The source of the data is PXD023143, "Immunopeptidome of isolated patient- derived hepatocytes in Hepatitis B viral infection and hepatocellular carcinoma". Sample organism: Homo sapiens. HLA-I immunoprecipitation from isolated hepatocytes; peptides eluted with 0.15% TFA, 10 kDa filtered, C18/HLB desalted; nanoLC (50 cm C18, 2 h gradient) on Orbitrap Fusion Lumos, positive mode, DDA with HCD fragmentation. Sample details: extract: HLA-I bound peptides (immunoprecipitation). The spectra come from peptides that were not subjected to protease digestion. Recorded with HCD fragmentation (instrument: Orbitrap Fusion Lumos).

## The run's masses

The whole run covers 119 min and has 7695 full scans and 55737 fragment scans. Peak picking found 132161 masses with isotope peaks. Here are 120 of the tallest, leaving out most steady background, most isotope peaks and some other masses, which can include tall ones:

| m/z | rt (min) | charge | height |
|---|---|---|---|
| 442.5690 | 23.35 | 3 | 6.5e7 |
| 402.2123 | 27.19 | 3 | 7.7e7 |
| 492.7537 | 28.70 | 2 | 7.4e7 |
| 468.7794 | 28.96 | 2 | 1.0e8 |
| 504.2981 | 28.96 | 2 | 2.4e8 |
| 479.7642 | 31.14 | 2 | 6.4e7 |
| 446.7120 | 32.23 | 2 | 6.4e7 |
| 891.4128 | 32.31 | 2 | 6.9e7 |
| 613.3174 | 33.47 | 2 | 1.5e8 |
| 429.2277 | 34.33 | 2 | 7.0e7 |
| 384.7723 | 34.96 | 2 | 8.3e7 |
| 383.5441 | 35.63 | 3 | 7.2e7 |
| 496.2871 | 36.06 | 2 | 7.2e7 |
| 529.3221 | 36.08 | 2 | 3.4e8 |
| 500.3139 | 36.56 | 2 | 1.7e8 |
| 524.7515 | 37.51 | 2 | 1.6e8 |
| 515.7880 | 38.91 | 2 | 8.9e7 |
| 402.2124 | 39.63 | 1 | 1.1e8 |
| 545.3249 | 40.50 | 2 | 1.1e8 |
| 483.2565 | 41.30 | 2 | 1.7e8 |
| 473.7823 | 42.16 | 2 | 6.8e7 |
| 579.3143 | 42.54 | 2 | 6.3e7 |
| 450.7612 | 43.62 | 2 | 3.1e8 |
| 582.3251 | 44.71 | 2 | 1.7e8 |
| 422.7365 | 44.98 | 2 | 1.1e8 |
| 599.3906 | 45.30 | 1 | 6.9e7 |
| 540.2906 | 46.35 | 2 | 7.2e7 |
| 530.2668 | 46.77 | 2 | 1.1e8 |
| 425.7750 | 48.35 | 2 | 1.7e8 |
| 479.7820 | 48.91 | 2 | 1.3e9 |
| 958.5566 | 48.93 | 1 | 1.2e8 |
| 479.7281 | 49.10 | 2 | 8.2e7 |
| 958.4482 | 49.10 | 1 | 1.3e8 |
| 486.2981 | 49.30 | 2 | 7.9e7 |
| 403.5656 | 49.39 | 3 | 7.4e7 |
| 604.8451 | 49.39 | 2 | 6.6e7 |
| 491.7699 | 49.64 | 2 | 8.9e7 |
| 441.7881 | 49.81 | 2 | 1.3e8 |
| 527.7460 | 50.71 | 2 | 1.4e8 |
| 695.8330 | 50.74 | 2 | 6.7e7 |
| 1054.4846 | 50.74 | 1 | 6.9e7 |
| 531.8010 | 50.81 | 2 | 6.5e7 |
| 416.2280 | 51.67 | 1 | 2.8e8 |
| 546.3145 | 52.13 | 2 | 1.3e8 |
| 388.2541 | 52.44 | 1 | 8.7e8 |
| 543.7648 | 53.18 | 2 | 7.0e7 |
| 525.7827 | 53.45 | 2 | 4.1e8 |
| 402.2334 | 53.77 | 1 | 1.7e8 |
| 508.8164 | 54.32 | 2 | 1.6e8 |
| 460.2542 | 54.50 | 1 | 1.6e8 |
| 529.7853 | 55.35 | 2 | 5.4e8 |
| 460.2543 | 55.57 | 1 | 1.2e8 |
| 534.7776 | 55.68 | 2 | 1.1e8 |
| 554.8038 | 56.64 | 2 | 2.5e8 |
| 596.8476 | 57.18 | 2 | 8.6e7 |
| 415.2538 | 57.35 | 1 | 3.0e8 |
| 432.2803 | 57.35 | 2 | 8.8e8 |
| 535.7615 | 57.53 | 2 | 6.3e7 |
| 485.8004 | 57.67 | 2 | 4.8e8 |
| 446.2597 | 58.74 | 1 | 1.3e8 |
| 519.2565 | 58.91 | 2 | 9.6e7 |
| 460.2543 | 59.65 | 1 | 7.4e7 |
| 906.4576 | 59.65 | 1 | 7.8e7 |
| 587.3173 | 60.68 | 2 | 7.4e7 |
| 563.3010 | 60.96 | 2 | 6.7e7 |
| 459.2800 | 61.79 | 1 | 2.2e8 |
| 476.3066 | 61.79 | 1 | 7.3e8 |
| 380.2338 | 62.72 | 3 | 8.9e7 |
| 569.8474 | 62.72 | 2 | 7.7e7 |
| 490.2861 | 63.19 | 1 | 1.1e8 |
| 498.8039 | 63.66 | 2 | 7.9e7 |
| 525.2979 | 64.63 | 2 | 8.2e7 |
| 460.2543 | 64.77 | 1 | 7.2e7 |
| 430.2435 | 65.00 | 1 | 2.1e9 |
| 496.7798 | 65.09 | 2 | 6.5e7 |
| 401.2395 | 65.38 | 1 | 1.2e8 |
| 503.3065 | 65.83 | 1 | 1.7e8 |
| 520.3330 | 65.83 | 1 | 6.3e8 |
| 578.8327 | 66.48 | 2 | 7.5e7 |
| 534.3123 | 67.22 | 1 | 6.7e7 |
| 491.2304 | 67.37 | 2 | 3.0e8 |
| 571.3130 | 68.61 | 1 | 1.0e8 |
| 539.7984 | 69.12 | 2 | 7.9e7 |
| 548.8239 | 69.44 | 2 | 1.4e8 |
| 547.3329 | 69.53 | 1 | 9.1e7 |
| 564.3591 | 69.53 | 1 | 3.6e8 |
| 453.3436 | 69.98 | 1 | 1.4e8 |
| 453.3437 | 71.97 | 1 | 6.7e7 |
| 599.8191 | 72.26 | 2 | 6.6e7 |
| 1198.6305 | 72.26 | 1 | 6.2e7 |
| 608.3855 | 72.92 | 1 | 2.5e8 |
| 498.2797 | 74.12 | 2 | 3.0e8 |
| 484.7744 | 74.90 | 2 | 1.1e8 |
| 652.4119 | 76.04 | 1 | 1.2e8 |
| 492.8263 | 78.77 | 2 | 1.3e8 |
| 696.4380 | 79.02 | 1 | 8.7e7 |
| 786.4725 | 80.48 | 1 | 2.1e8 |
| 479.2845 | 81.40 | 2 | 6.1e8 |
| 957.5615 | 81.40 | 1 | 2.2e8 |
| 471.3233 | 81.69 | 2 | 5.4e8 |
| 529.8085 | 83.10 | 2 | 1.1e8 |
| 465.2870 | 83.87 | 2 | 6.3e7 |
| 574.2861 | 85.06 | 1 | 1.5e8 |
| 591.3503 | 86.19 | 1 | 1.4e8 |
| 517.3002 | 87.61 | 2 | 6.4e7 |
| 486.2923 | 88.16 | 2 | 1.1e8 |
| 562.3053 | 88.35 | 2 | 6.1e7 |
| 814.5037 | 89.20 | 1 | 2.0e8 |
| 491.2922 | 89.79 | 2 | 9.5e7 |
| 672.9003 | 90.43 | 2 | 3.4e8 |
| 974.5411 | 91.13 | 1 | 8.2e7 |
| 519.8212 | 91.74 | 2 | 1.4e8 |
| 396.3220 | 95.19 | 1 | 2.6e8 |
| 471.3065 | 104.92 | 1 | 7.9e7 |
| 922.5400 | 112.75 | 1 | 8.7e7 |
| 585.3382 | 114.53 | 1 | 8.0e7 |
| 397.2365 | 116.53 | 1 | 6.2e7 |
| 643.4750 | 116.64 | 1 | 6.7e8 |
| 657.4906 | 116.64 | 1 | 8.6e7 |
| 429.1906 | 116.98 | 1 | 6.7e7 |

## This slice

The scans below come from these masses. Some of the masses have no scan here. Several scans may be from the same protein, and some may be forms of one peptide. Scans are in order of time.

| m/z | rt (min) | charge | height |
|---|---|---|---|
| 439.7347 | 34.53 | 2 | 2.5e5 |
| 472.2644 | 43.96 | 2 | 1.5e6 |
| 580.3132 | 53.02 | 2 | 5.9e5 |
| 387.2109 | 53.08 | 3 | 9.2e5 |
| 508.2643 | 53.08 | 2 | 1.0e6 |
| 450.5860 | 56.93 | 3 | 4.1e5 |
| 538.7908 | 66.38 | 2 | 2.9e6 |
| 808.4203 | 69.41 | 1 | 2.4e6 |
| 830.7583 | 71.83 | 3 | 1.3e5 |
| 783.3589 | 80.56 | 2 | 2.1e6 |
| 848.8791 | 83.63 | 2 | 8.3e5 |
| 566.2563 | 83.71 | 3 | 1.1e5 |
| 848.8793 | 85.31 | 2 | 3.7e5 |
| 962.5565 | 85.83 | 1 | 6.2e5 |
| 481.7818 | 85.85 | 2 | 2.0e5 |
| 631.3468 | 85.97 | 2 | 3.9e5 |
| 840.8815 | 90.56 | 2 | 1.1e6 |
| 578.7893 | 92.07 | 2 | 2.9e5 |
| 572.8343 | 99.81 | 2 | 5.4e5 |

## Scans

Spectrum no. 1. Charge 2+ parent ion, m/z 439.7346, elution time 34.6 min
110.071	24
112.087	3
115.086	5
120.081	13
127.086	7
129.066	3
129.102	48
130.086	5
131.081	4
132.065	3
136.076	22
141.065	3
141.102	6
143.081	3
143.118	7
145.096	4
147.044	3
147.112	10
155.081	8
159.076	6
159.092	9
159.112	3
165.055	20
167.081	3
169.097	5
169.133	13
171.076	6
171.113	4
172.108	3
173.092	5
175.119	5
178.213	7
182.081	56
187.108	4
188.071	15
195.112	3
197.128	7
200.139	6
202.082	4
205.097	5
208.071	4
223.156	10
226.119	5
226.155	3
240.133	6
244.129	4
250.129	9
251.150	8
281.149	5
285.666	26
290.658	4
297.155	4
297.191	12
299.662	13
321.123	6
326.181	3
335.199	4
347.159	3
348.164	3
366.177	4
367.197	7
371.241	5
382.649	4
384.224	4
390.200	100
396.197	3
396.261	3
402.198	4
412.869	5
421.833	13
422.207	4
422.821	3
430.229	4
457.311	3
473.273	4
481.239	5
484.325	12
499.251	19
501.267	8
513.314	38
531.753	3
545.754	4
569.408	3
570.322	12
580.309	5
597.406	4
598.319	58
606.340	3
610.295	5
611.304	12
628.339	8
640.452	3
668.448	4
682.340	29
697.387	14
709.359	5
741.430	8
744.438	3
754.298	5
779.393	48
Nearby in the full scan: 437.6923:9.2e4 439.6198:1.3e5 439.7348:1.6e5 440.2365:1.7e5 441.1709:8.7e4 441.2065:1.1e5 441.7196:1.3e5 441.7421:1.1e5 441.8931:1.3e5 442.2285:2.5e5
Peak annotations: 182.081 -> y1 +Y, 281.149 -> y2 +V, 611.304 -> y5 +KSD, 682.340 -> y6 +A, 779.393 -> y7 +P, 390.200 -> y7(2+), 197.128 -> b2 +VP, 396.261 -> b4 +AK, 598.319 -> b6 +SD, 299.662 -> b6(2+), 697.387 -> b7 +V, 580.309 -> b6-H2O, 290.658 -> b6-H2O(2+), 169.133 -> a2, 570.322 -> a6, 297.191 -> PAK internal, 384.224 -> PAKS internal, 402.198 -> AKSD internal, 430.229 -> KSDV internal, 499.251 -> PAKSD internal, 136.076 -> imm. Y
Rank 1: VPAKSDVY
Certainty: very high

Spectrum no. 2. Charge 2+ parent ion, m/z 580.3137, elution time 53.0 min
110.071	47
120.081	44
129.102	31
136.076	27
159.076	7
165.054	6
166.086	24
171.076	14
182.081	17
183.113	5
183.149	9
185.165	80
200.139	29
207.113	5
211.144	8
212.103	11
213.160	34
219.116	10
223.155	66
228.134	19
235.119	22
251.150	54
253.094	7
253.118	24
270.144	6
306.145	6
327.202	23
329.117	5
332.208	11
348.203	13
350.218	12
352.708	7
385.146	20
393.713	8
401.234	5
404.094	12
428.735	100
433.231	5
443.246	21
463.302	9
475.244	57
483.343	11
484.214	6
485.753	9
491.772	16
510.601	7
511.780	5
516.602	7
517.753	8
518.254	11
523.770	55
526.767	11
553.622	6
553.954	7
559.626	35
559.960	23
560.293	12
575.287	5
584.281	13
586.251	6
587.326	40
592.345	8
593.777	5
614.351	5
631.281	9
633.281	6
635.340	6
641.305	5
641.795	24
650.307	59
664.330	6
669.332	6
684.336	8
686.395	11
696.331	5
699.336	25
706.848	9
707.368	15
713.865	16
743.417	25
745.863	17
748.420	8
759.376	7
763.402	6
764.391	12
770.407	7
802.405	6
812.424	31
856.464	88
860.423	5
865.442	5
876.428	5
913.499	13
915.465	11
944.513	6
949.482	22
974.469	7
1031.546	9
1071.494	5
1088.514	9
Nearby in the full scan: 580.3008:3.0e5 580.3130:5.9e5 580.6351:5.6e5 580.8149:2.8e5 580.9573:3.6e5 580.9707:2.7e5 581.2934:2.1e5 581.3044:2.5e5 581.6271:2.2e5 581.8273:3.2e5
Peak annotations: 182.081 -> y1 +Y, 329.117 -> y2 +M[Oxidation], 586.251 -> y4 +KE, 699.336 -> y5 +L, 812.424 -> y6 +I, 949.482 -> y7 +H, 475.244 -> y7(2+), 523.770 -> y8(2+) +P, 211.144 -> b2 +IP, 348.203 -> b3 +H, 635.340 -> y5-CH4SO, 748.420 -> y6-CH4SO, 443.246 -> y7-CH4SO(2+), 491.772 -> y8-CH4SO(2+), 183.149 -> a2, 110.071 -> imm. H, 136.076 -> imm. Y
Rank 1: IPHILKEM[Oxidation]Y
Certainty: very high
Further peaks fit a co-eluting peptide: HIVLEDGTKM[Oxidation]KGYSF/3 at m/z 580.96, with 166.086 -> y1, 251.150 -> b2, 253.118 -> y2, 350.218 -> b3, 463.302 -> b4, 592.345 -> b5, 707.368 -> b6, 764.391 -> b7, 865.442 -> b8, 876.428 -> y7

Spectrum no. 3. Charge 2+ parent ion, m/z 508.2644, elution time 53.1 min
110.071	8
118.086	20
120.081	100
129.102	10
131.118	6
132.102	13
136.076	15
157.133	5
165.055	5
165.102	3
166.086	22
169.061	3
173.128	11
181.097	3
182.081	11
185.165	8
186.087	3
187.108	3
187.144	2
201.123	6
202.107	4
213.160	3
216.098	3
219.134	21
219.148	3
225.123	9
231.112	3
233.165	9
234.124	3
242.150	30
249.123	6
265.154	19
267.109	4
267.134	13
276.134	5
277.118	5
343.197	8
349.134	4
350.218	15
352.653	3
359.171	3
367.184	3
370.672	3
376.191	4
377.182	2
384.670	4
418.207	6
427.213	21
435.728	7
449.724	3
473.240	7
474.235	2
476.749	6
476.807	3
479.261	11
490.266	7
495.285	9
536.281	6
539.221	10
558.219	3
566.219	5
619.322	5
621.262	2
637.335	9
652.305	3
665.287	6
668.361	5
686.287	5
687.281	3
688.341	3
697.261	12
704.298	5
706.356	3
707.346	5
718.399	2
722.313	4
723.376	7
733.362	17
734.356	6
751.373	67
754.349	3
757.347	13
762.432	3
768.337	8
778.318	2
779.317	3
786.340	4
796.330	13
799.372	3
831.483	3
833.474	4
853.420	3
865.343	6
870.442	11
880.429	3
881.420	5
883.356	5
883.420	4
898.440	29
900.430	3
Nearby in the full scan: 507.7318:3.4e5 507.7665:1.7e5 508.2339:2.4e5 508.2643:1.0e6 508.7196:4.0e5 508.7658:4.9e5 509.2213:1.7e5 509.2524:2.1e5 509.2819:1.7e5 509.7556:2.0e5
Peak annotations: 118.086 -> y1 +V, 265.154 -> y2 +F, 213.160 -> b2 +VL, 350.218 -> b3 +H, 479.261 -> b4 +E, 536.281 -> b5 +G, 637.335 -> b6 +T, 751.373 -> b7 +N, 376.191 -> b7(2+), 898.440 -> b8 +F, 449.724 -> b8(2+), 786.340 -> y7-NH3, 619.322 -> b6-H2O, 733.362 -> b7-H2O, 367.184 -> b7-H2O(2+), 880.429 -> b8-H2O, 881.420 -> b8-NH3, 185.165 -> a2, 723.376 -> a7, 870.442 -> a8, 216.098 -> TN internal, 267.109 -> HE internal, 110.071 -> imm. H, 120.081 -> imm. F
Rank 1: VLHEGTNFV
Certainty: very high

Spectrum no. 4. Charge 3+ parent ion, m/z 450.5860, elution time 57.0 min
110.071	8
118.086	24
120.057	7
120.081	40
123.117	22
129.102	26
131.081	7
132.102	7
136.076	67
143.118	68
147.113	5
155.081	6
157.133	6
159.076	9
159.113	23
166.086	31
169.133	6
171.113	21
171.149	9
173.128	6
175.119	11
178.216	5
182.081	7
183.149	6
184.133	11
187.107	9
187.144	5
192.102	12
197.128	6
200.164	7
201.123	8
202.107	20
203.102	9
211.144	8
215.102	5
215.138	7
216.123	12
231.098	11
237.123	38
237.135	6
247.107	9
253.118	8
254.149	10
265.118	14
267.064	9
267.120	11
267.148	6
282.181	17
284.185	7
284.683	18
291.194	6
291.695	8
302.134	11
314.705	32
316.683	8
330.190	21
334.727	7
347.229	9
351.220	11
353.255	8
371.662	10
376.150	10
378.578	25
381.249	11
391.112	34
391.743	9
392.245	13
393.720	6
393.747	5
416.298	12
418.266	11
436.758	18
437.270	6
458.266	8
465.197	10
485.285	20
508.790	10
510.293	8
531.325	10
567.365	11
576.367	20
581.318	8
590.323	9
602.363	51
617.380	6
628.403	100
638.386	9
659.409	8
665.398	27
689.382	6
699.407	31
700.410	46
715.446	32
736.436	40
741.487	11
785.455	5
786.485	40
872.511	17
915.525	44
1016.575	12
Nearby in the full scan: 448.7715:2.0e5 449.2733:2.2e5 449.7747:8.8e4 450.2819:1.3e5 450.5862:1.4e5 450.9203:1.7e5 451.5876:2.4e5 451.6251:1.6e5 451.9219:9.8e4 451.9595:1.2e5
Peak annotations: 175.119 -> y1 +R, 416.298 -> y3 +IK, 531.325 -> y4 +D, 602.363 -> y5 +A, 715.446 -> y6 +I, 786.485 -> y7 +A, 393.747 -> y7(2+), 915.525 -> y8 +E, 458.266 -> y8(2+), 1016.575 -> y9 +T, 508.790 -> y9(2+), 590.323 -> y10(2+) +Y, 171.113 -> b2 +AV, 581.318 -> y10-H2O(2+), 143.118 -> a2, 302.134 -> TEA internal, 465.197 -> YTEA internal, 136.076 -> imm. Y
Rank 1: AVYTEAIADIKR
Certainty: very high
Further peaks fit a co-eluting peptide: ASLPLAVTK/2 at m/z 450.28, with 147.113 -> y1, 159.076 -> b2, 347.229 -> y3, 418.266 -> y4, 628.403 -> y6, 741.487 -> y7

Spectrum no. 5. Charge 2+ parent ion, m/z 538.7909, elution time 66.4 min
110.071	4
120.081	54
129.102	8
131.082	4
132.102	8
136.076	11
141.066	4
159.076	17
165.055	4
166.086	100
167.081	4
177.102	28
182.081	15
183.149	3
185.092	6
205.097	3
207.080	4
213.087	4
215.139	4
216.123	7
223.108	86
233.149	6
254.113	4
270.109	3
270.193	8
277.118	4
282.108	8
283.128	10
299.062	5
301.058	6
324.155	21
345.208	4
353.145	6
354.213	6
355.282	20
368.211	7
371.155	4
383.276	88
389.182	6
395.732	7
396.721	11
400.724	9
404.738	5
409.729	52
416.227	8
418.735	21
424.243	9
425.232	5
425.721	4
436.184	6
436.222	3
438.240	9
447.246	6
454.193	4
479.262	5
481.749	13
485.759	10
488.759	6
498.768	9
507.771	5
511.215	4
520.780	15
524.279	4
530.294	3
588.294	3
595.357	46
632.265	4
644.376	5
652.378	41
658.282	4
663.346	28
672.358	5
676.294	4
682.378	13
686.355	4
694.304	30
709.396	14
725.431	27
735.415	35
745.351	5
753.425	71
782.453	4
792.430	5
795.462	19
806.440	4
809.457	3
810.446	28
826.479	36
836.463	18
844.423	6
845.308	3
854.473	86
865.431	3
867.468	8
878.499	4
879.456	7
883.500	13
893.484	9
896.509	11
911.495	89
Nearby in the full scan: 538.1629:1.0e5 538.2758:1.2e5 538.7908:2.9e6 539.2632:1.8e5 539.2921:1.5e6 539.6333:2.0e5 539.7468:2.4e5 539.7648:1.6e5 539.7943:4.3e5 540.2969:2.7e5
Peak annotations: 166.086 -> y1 +F, 223.108 -> y2 +G, 324.155 -> y3 +T, 694.304 -> y7, 270.193 -> b2 +RL, 383.276 -> b3 +L, 595.357 -> b5 +PD, 652.378 -> b6 +G, 753.425 -> b7 +T, 854.473 -> b8 +T, 911.495 -> b9 +G, 205.097 -> y2-H2O, 676.294 -> y7-H2O, 735.415 -> b7-H2O, 368.211 -> b7-H2O(2+), 836.463 -> b8-H2O, 418.735 -> b8-H2O(2+), 893.484 -> b9-H2O, 447.246 -> b9-H2O(2+), 355.282 -> a3, 725.431 -> a7, 826.479 -> a8, 883.500 -> a9, 131.082 -> GT-CO internal, 141.066 -> GT-H2O internal, 159.076 -> GT internal, 185.092 -> PD-CO internal, 213.087 -> PD internal, 270.109 -> PDG internal, 371.155 -> PDGT internal, 120.081 -> imm. F
Rank 1: RLLPDGTTGF
Certainty: very high

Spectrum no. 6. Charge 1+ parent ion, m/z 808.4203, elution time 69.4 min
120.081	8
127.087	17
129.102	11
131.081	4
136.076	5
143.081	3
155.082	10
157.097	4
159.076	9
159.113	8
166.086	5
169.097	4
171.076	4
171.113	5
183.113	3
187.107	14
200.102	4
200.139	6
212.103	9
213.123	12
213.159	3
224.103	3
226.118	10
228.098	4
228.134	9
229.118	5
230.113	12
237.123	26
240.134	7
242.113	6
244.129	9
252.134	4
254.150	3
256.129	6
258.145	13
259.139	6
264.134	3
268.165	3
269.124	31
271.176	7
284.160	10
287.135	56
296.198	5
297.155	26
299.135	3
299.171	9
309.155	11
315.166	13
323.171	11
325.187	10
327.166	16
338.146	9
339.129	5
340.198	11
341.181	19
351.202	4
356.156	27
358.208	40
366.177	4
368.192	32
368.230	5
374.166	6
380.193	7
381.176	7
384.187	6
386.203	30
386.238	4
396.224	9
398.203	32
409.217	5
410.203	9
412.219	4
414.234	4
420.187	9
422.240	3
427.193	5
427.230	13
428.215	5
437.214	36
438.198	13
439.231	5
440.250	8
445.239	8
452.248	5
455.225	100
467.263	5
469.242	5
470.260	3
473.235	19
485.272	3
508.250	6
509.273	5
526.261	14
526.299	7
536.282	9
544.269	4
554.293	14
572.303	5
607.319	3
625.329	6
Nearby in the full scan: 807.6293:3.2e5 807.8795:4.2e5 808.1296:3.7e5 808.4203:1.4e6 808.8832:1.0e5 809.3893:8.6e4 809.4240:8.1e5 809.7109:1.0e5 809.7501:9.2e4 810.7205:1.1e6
Peak annotations: 166.086 -> y1 +F, 237.123 -> y2 +A, 159.076 -> b2 +SA, 230.113 -> b3 +A, 287.135 -> b4 +G, 386.203 -> b5 +V, 473.235 -> b6 +S, 572.303 -> b7 +V, 269.124 -> b4-H2O, 368.192 -> b5-H2O, 455.225 -> b6-H2O, 554.293 -> b7-H2O, 625.329 -> b8-H2O, 131.081 -> a2, 259.139 -> a4, 358.208 -> a5, 445.239 -> a6, 200.102 -> AAG internal, 226.118 -> GVS-H2O internal, 228.134 -> AGV internal, 240.134 -> SVA-H2O internal, 244.129 -> GVS internal, 258.145 -> SVA internal, 299.171 -> AAGV internal, 315.166 -> AGVS internal, 120.081 -> imm. F
Rank 1: SAAGVSVAF
Certainty: moderate
Other candidates: TQGVVSAF, very low
More than one peptide fits the precursor and some of the fragments.

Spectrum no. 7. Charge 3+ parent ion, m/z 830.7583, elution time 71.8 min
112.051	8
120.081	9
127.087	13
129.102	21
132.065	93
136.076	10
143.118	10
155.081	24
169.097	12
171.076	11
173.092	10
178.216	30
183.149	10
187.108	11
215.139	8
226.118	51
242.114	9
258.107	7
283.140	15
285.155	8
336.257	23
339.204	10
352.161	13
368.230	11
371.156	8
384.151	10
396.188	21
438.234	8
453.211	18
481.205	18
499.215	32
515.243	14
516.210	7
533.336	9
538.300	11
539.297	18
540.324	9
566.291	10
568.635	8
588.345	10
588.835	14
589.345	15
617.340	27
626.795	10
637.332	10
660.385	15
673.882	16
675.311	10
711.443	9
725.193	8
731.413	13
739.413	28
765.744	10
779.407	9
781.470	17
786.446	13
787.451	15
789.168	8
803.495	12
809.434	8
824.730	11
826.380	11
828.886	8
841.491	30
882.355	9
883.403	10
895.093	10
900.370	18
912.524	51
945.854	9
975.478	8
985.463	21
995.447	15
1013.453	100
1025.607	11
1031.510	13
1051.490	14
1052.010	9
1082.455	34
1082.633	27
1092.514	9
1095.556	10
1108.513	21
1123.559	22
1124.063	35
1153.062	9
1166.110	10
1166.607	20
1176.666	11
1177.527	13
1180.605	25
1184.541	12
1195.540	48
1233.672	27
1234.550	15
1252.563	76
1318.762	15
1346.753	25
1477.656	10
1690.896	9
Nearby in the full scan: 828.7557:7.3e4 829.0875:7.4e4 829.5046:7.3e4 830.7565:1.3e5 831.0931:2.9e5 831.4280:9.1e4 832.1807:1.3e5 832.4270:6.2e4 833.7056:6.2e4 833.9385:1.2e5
Peak annotations: nothing assigned
Rank 1: unidentified

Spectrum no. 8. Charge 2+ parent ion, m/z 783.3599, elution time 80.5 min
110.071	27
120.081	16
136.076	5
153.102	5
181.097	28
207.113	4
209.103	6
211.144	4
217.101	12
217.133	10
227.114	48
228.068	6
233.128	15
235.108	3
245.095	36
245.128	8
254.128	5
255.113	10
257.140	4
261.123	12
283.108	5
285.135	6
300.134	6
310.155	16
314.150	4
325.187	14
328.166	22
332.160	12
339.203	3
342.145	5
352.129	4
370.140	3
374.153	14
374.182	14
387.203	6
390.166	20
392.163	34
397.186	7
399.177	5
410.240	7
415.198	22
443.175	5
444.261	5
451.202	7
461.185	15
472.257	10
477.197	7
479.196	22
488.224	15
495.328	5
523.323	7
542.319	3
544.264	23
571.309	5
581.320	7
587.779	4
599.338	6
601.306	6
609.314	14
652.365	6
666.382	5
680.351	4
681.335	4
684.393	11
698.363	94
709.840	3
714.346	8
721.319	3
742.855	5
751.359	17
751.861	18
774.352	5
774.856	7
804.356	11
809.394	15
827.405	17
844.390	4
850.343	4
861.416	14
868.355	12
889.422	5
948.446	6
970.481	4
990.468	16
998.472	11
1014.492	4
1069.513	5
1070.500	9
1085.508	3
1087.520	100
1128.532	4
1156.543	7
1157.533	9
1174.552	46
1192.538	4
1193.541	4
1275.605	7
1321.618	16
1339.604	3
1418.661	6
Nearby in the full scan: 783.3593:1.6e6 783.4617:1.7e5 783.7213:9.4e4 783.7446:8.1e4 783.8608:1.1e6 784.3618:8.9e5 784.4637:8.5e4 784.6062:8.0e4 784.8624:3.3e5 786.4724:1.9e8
Peak annotations: 227.114 -> y2 +HA, 374.182 -> y3 +F, 488.224 -> y4 +N, 601.306 -> y5 +L, 698.363 -> y6 +P, 827.405 -> y7 +E, 990.468 -> y8 +Y, 1087.520 -> y9 +P, 544.264 -> y9(2+), 1174.552 -> y10 +S, 587.779 -> y10(2+), 1321.618 -> y11 +F, 1418.661 -> y12 +P, 709.840 -> y12(2+), 245.095 -> b2 +M[Oxidation]P, 392.163 -> b3 +F, 479.196 -> b4 +S, 868.355 -> b7 +PYE, 1192.538 -> b10 +PLN, 1339.604 -> b11 +F, 209.103 -> y2-H2O, 681.335 -> y6-NH3, 809.394 -> y7-H2O, 1069.513 -> y9-H2O, 1070.500 -> y9-NH3, 1156.543 -> y10-H2O, 1157.533 -> y10-NH3, 181.097 -> b2-CH4SO, 328.166 -> b3-CH4SO, 374.153 -> b3-H2O, 415.198 -> b4-CH4SO, 461.185 -> b4-H2O, 804.356 -> b7-CH4SO, 850.343 -> b7-H2O, 1014.492 -> b9-CH4SO, 1128.532 -> b10-CH4SO, 1275.605 -> b11-CH4SO, 217.101 -> a2, 451.202 -> a4, 751.359 -> precursor-CH4SO(2+), 774.352 -> precursor-H2O(2+), 207.113 -> FS-CO internal, 211.144 -> PL internal, 217.133 -> PF-CO internal, 233.128 -> PY-CO internal, 235.108 -> FS internal, 245.128 -> PF internal, 257.140 -> FH-CO internal, 261.123 -> PY internal, 285.135 -> FH internal, 314.150 -> PFS-H2O internal, 325.187 -> PLN internal, 332.160 -> PFS internal, 390.166 -> PYE internal, 399.177 -> NFH internal, 472.257 -> PLNF internal, 477.197 -> SPYE internal, 609.314 -> PLNFH internal, 714.346 -> PYEPLN internal, 721.319 -> PFSPYE internal, 110.071 -> imm. H, 120.081 -> imm. F, 136.076 -> imm. Y, 751.861 -> precursor-CH4SO(2+) 13C, 774.856 -> precursor-H2O(2+) 13C, 1193.541 -> b10 13C
Rank 1: M[Oxidation]PFSPYEPLNFHA
Certainty: very high

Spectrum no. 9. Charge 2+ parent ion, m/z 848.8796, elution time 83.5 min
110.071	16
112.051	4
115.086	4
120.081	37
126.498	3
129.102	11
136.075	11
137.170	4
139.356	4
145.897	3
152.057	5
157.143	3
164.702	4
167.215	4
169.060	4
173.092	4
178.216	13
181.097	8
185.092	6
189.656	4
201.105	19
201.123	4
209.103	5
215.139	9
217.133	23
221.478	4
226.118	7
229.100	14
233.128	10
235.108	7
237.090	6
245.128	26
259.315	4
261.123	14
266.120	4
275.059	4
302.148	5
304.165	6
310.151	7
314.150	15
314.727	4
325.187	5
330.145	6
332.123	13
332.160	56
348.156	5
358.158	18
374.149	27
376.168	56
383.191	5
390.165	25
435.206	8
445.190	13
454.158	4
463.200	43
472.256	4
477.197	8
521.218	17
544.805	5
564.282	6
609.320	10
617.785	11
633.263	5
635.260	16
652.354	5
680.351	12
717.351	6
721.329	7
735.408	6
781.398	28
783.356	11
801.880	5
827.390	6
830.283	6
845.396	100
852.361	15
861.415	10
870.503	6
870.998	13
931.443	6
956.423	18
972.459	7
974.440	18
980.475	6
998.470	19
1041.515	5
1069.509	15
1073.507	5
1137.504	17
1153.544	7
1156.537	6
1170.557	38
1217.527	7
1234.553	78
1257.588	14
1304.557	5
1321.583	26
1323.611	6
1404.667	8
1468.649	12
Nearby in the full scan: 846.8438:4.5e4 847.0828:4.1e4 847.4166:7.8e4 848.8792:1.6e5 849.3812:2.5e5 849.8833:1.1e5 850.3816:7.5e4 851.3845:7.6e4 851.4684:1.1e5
Peak annotations: 237.090 -> y2 +AM[Oxidation], 374.149 -> y3 +H, 521.218 -> y4 +F, 635.260 -> y5 +N, 845.396 -> y7 +PL, 974.440 -> y8 +E, 1137.504 -> y9 +Y, 1234.553 -> y10 +P, 617.785 -> y10(2+), 1321.583 -> y11 +S, 1468.649 -> y12 +F, 783.356 -> y13(2+) +P, 229.100 -> b2 +MP, 376.168 -> b3 +F, 463.200 -> b4 +S, 852.361 -> b7 +PYE, 1323.611 -> b11, 173.092 -> y2-CH4SO, 310.151 -> y3-CH4SO, 781.398 -> y7-CH4SO, 956.423 -> y8-H2O, 1073.507 -> y9-CH4SO, 1170.557 -> y10-CH4SO, 1217.527 -> y10-NH3, 1257.588 -> y11-CH4SO, 1304.557 -> y11-NH3, 358.158 -> b3-H2O, 445.190 -> b4-H2O, 201.105 -> a2, 435.206 -> a4, 185.092 -> SP internal, 209.103 -> HA internal, 217.133 -> PF-CO internal, 233.128 -> PY-CO internal, 235.108 -> FS internal, 245.128 -> PF internal, 261.123 -> PY internal, 314.150 -> PFS-H2O internal, 325.187 -> PLN internal, 330.145 -> SPY-H2O internal, 332.160 -> PFS internal, 348.156 -> SPY internal, 390.165 -> PYE internal, 472.256 -> PLNF internal, 477.197 -> SPYE internal, 680.351 -> PLNFHA internal, 110.071 -> imm. H, 120.081 -> imm. F, 136.075 -> imm. Y
Rank 1: MPFSPYEPLNFHAM[Oxidation]
Certainty: very high

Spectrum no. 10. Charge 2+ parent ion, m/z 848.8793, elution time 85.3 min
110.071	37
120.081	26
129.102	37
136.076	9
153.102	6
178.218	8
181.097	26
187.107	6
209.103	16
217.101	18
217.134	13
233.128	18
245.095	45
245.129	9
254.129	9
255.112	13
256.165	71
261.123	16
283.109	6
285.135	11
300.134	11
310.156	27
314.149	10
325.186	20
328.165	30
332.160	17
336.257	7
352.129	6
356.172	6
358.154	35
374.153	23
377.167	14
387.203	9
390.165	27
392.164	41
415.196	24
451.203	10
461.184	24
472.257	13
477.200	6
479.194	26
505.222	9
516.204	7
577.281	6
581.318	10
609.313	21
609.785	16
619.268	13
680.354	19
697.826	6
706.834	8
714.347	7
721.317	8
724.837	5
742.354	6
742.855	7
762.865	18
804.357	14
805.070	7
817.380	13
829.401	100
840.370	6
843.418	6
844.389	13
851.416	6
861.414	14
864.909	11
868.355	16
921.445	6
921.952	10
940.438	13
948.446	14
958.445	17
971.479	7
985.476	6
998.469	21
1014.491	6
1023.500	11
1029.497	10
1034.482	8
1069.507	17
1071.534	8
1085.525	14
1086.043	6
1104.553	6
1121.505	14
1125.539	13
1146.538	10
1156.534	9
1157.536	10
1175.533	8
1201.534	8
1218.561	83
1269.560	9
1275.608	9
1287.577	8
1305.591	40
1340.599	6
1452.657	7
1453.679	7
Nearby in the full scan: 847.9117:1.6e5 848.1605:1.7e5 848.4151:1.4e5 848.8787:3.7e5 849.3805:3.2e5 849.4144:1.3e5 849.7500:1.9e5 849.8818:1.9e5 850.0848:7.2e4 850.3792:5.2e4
Against scan 8, this peptide measures about 131.04 Da heavier. The peaks in common include scan 8's b2, b3, b4 and b7. Moved by the same mass: scan 8's y2 to 358.154 (y3 here), y3 to 505.222 (y4 here), y4 to 619.268 (y5 here), y6 to 829.401 (y7 here), y7 to 958.445 (y8 here).
Peak annotations: 358.154 -> y3 +HAM, 505.222 -> y4 +F, 619.268 -> y5 +N, 829.401 -> y7 +PL, 958.445 -> y8 +E, 1121.505 -> y9 +Y, 1218.561 -> y10 +P, 609.785 -> y10(2+), 1305.591 -> y11 +S, 1452.657 -> y12 +F, 245.095 -> b2 +M[Oxidation]P, 392.164 -> b3 +F, 479.194 -> b4 +S, 868.355 -> b7 +PYE, 940.438 -> y8-H2O, 1201.534 -> y10-NH3, 1287.577 -> y11-H2O, 181.097 -> b2-CH4SO, 328.165 -> b3-CH4SO, 374.153 -> b3-H2O, 415.196 -> b4-CH4SO, 461.184 -> b4-H2O, 804.357 -> b7-CH4SO, 1014.491 -> b9-CH4SO, 1275.608 -> b11-CH4SO, 217.101 -> a2, 451.203 -> a4, 840.370 -> precursor-NH3(2+), 209.103 -> HA internal, 217.134 -> PF-CO internal, 233.128 -> PY-CO internal, 245.129 -> PF internal, 261.123 -> PY internal, 285.135 -> FH internal, 314.149 -> PFS-H2O internal, 325.186 -> PLN internal, 332.160 -> PFS internal, 356.172 -> FHA internal, 390.165 -> PYE internal, 472.257 -> PLNF internal, 477.200 -> SPYE internal, 609.313 -> PLNFH internal, 680.354 -> PLNFHA internal, 714.347 -> PYEPLN internal, 721.317 -> PFSPYE internal, 110.071 -> imm. H, 120.081 -> imm. F, 136.076 -> imm. Y
Rank 1: M[Oxidation]PFSPYEPLNFHAM
Certainty: very high

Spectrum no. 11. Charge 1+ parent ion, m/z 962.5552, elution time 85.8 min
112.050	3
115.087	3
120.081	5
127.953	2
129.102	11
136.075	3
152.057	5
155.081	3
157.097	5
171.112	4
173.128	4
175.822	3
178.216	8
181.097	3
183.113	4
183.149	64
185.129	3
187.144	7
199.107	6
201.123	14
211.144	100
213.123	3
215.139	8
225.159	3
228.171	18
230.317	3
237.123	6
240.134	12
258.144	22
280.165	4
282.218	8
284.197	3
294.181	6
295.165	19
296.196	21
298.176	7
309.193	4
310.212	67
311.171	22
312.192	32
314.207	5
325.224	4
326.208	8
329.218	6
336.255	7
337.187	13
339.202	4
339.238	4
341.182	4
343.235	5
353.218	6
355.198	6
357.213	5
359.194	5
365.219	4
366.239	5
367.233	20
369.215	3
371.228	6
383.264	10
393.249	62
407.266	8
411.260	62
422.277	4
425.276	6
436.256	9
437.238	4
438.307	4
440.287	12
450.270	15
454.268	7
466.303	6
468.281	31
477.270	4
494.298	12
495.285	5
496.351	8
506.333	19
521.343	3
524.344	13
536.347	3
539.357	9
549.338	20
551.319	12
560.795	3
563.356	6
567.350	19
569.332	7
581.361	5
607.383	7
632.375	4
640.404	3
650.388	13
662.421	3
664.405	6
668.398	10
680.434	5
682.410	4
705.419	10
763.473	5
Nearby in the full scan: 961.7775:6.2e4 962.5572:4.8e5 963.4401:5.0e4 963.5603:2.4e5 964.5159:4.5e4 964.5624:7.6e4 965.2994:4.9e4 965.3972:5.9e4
Peak annotations: 295.165 -> y2 +LY, 495.285 -> y4 +VT, 705.419 -> y6 +PI, 157.097 -> b2 +GV, 258.144 -> b3 +T, 355.198 -> b4 +P, 468.281 -> b5 +I, 567.350 -> b6 +V, 668.398 -> b7 +T, 477.270 -> y4-H2O, 337.187 -> b4-H2O, 450.270 -> b5-H2O, 549.338 -> b6-H2O, 650.388 -> b7-H2O, 763.473 -> b8-H2O, 129.102 -> a2, 440.287 -> a5, 539.357 -> a6, 640.404 -> a7, 136.075 -> imm. Y
Rank 1: GVTPIVTLY
Certainty: very high

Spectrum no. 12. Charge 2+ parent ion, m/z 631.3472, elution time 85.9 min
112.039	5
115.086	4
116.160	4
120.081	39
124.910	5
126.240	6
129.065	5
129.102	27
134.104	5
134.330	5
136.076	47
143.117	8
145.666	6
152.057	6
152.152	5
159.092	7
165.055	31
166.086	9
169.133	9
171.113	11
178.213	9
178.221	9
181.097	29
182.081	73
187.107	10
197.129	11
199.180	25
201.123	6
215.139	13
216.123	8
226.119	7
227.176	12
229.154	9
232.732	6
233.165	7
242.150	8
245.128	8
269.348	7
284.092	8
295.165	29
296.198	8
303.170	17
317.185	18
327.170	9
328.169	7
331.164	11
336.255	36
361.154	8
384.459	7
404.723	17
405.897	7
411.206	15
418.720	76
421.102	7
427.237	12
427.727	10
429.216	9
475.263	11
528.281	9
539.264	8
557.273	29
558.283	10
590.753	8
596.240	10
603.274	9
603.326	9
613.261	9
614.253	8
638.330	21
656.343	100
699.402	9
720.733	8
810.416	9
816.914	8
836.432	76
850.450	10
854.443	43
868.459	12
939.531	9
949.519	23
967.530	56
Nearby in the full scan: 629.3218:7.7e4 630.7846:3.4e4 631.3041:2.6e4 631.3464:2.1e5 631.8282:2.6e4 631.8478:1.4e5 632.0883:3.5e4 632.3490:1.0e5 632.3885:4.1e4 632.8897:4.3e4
Peak annotations: 182.081 -> y1 +Y, 295.165 -> y2 +I, 197.129 -> b2 +VP, 296.198 -> b3 +V, 427.237 -> b4 +M, 528.281 -> b5 +T, 656.343 -> b6 +Q, 854.443 -> b8 +PT, 967.530 -> b9 +L, 638.330 -> b6-H2O, 836.432 -> b8-H2O, 949.519 -> b9-H2O, 169.133 -> a2, 939.531 -> a9, 328.169 -> PVM internal, 361.154 -> MTQ internal, 429.216 -> PVMT internal, 557.273 -> PVMTQ internal, 136.076 -> imm. Y
Rank 1: VPVMTQPTLIY
Certainty: very high

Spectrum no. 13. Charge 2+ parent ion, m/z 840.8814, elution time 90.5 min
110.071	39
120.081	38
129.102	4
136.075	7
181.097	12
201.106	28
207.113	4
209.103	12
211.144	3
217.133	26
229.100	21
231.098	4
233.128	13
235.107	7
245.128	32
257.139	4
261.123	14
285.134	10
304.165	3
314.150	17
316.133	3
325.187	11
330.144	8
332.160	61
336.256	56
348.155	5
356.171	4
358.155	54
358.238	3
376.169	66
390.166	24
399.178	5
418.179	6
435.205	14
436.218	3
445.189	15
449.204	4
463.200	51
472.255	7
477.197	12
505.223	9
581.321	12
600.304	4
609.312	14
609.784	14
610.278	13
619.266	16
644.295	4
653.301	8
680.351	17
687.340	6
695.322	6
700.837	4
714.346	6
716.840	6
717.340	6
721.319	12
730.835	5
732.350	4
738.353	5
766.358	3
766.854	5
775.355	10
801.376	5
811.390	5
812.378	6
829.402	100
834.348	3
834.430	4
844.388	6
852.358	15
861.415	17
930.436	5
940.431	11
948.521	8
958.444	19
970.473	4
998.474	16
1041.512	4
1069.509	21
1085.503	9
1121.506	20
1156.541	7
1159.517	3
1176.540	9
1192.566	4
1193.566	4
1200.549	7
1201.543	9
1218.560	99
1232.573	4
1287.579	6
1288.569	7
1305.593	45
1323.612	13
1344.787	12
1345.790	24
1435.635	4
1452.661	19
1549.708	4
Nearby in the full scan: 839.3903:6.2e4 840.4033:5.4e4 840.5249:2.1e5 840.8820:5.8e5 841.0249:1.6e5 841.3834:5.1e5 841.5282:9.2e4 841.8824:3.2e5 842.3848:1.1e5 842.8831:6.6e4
Against scan 10, this peptide measures about 16.00 Da lighter. The peaks in common include scan 10's y5, y7, y8, y9, y10, y10(2+), y11 and y12. Shifted by that mass: that scan's b2 to 229.100, b3 to 376.169, b4 to 463.200, b7 to 852.358.
Peak annotations: 358.155 -> y3 +HAM, 505.223 -> y4 +F, 619.266 -> y5 +N, 732.350 -> y6 +L, 829.402 -> y7 +P, 958.444 -> y8 +E, 1121.506 -> y9 +Y, 1218.560 -> y10 +P, 609.784 -> y10(2+), 1305.593 -> y11 +S, 653.301 -> y11(2+), 1452.661 -> y12 +F, 1549.708 -> y13 +P, 775.355 -> y13(2+), 229.100 -> b2 +MP, 376.169 -> b3 +F, 463.200 -> b4 +S, 852.358 -> b7 +PYE, 1176.540 -> b10 +PLN, 1323.612 -> b11 +F, 730.835 -> b12(2+) +H, 766.358 -> b13(2+) +A, 812.378 -> y7-NH3, 940.431 -> y8-H2O, 1200.549 -> y10-H2O, 1201.543 -> y10-NH3, 1287.579 -> y11-H2O, 1288.569 -> y11-NH3, 644.295 -> y11-H2O(2+), 1435.635 -> y12-NH3, 766.854 -> y13-NH3(2+), 445.189 -> b4-H2O, 834.348 -> b7-H2O, 1159.517 -> b10-NH3, 201.106 -> a2, 435.205 -> a4, 207.113 -> FS-CO internal, 209.103 -> HA internal, 211.144 -> PL internal, 217.133 -> PF-CO internal, 233.128 -> PY-CO internal, 235.107 -> FS internal, 245.128 -> PF internal, 257.139 -> FH-CO internal, 261.123 -> PY internal, 285.134 -> FH internal, 314.150 -> PFS-H2O internal, 325.187 -> PLN internal, 330.144 -> SPY-H2O internal, 332.160 -> PFS internal, 348.155 -> SPY internal, 356.171 -> FHA internal, 390.166 -> PYE internal, 399.178 -> NFH internal, 472.255 -> PLNF internal, 477.197 -> SPYE internal, 600.304 -> PYEPL internal, 609.312 -> PLNFH internal, 680.351 -> PLNFHA internal, 714.346 -> PYEPLN internal, 721.319 -> PFSPYE internal, 110.071 -> imm. H, 120.081 -> imm. F, 136.075 -> imm. Y
Rank 1: MPFSPYEPLNFHAM
Certainty: very high

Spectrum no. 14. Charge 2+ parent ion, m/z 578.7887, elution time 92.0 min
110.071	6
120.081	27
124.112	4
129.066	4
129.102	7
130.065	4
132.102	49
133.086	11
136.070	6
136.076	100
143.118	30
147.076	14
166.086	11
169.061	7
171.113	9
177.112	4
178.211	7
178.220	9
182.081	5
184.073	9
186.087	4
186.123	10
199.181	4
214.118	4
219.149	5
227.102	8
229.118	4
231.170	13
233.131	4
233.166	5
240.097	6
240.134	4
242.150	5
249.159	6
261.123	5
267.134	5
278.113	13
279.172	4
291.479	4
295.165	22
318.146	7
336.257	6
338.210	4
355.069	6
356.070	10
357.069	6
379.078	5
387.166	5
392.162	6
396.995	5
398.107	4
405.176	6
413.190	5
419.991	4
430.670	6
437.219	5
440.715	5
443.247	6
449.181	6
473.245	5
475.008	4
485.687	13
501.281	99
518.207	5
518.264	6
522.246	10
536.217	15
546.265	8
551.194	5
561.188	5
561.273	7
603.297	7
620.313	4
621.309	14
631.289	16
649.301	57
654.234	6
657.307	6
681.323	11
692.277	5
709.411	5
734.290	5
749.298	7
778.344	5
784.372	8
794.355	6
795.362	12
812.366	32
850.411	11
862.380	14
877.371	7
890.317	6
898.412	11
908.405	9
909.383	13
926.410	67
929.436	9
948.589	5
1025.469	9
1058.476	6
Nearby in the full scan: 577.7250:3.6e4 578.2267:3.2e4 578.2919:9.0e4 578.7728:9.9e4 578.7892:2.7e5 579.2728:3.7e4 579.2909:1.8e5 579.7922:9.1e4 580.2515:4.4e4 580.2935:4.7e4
Peak annotations: 132.102 -> y1 +L, 231.170 -> y2 +V, 392.162 -> b3 +MPY, 449.181 -> b4 +G, 536.217 -> b5 +S, 649.301 -> b6 +L, 812.366 -> b7 +Y, 926.410 -> b8 +N, 1025.469 -> b9 +V, 518.207 -> b5-H2O, 631.289 -> b6-H2O, 794.355 -> b7-H2O, 908.405 -> b8-H2O, 909.383 -> b8-NH3, 621.309 -> a6, 784.372 -> a7, 898.412 -> a8, 318.146 -> PYG internal, 405.176 -> PYGS internal, 518.264 -> PYGSL internal, 681.323 -> PYGSLY internal, 136.076 -> imm. Y
Rank 1: MPYGSLYNVL
Certainty: very high

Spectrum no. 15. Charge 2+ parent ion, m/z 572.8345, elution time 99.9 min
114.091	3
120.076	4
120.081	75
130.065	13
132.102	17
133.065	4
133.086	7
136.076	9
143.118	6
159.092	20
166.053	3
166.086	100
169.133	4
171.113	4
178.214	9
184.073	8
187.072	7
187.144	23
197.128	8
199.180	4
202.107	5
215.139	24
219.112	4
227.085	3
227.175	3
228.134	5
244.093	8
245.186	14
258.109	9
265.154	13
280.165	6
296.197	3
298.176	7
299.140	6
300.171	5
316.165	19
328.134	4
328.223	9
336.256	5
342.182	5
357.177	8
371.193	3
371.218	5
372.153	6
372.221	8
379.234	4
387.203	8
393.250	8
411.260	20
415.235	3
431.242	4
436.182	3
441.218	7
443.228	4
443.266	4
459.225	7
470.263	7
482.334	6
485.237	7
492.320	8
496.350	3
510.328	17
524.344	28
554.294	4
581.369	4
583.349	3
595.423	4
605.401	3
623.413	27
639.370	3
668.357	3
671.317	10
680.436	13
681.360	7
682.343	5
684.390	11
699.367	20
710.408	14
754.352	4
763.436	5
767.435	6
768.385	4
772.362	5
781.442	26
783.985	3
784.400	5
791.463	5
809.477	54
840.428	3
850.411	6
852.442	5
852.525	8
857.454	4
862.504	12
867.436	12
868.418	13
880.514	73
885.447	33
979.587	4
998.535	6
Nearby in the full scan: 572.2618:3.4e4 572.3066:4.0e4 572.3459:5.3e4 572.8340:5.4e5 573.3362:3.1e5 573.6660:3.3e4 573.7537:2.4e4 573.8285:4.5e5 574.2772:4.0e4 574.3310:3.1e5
Peak annotations: 166.086 -> y1 +F, 265.154 -> y2 +V, 197.128 -> b2 +VP, 296.197 -> b3 +V, 510.328 -> b5 +TL, 623.413 -> b6 +I, 680.436 -> b7 +G, 809.477 -> b8 +E, 880.514 -> b9 +A, 979.587 -> b10 +V, 379.234 -> b4-H2O, 492.320 -> b5-H2O, 605.401 -> b6-H2O, 791.463 -> b8-H2O, 862.504 -> b9-H2O, 169.133 -> a2, 482.334 -> a5, 852.525 -> a9, 258.109 -> GEA internal, 280.165 -> PVT-H2O internal, 298.176 -> PVT internal, 328.223 -> TLI internal, 357.177 -> GEAV internal, 371.193 -> IGEA internal, 411.260 -> PVTL internal, 524.344 -> PVTLI internal, 581.369 -> PVTLIG internal, 120.081 -> imm. F
Rank 1: VPVTLIGEAVF
Certainty: very high

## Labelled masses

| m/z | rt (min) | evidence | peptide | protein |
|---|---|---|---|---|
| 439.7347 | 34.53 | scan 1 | VPAKSDVY | PSAP |
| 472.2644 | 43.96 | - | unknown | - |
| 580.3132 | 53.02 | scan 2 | IPHILKEM[Oxidation]Y | EIF5 |
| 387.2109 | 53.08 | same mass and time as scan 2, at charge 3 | IPHILKEM[Oxidation]Y | EIF5 |
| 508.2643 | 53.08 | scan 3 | VLHEGTNFV | ILK |
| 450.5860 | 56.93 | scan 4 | AVYTEAIADIKR | SYMPK |
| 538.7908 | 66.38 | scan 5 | RLLPDGTTGF | GBA3 |
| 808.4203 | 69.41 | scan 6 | SAAGVSVAF (uncertain) | CLCN3, if the peptide is right |
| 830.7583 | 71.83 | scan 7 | unknown | - |
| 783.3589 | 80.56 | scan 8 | M[Oxidation]PFSPYEPLNFHA | CLU |
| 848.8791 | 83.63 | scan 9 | MPFSPYEPLNFHAM[Oxidation] | CLU |
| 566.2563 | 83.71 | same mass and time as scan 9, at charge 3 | MPFSPYEPLNFHAM[Oxidation] | CLU |
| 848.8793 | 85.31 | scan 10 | M[Oxidation]PFSPYEPLNFHAM | CLU |
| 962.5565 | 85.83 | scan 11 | GVTPIVTLY | GBA3 |
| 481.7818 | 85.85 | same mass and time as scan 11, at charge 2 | GVTPIVTLY | GBA3 |
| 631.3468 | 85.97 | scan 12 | VPVMTQPTLIY | PICALM |
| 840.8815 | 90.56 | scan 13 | MPFSPYEPLNFHAM | CLU |
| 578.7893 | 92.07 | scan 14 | MPYGSLYNVL | ILK |
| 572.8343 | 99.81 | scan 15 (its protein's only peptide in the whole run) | VPVTLIGEAVF | PGD (rests on one peptide) |

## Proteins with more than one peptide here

- Scans 3 and 14: 2 peptides of Scaffold protein ILK (ILK, Q13418). These scans cover residues 272-288 of its 452 residues.
- Scans 5 and 11: 2 peptides of Cytosolic beta-glucosidase (GBA3, Q9H227). These scans cover residues 82-91 and 111-119 of its 469 residues.
- Scans 8, 9, 10 and 13: 2 peptides of Clusterin (CLU, P10909). These scans cover residues 230-243 of its 449 residues.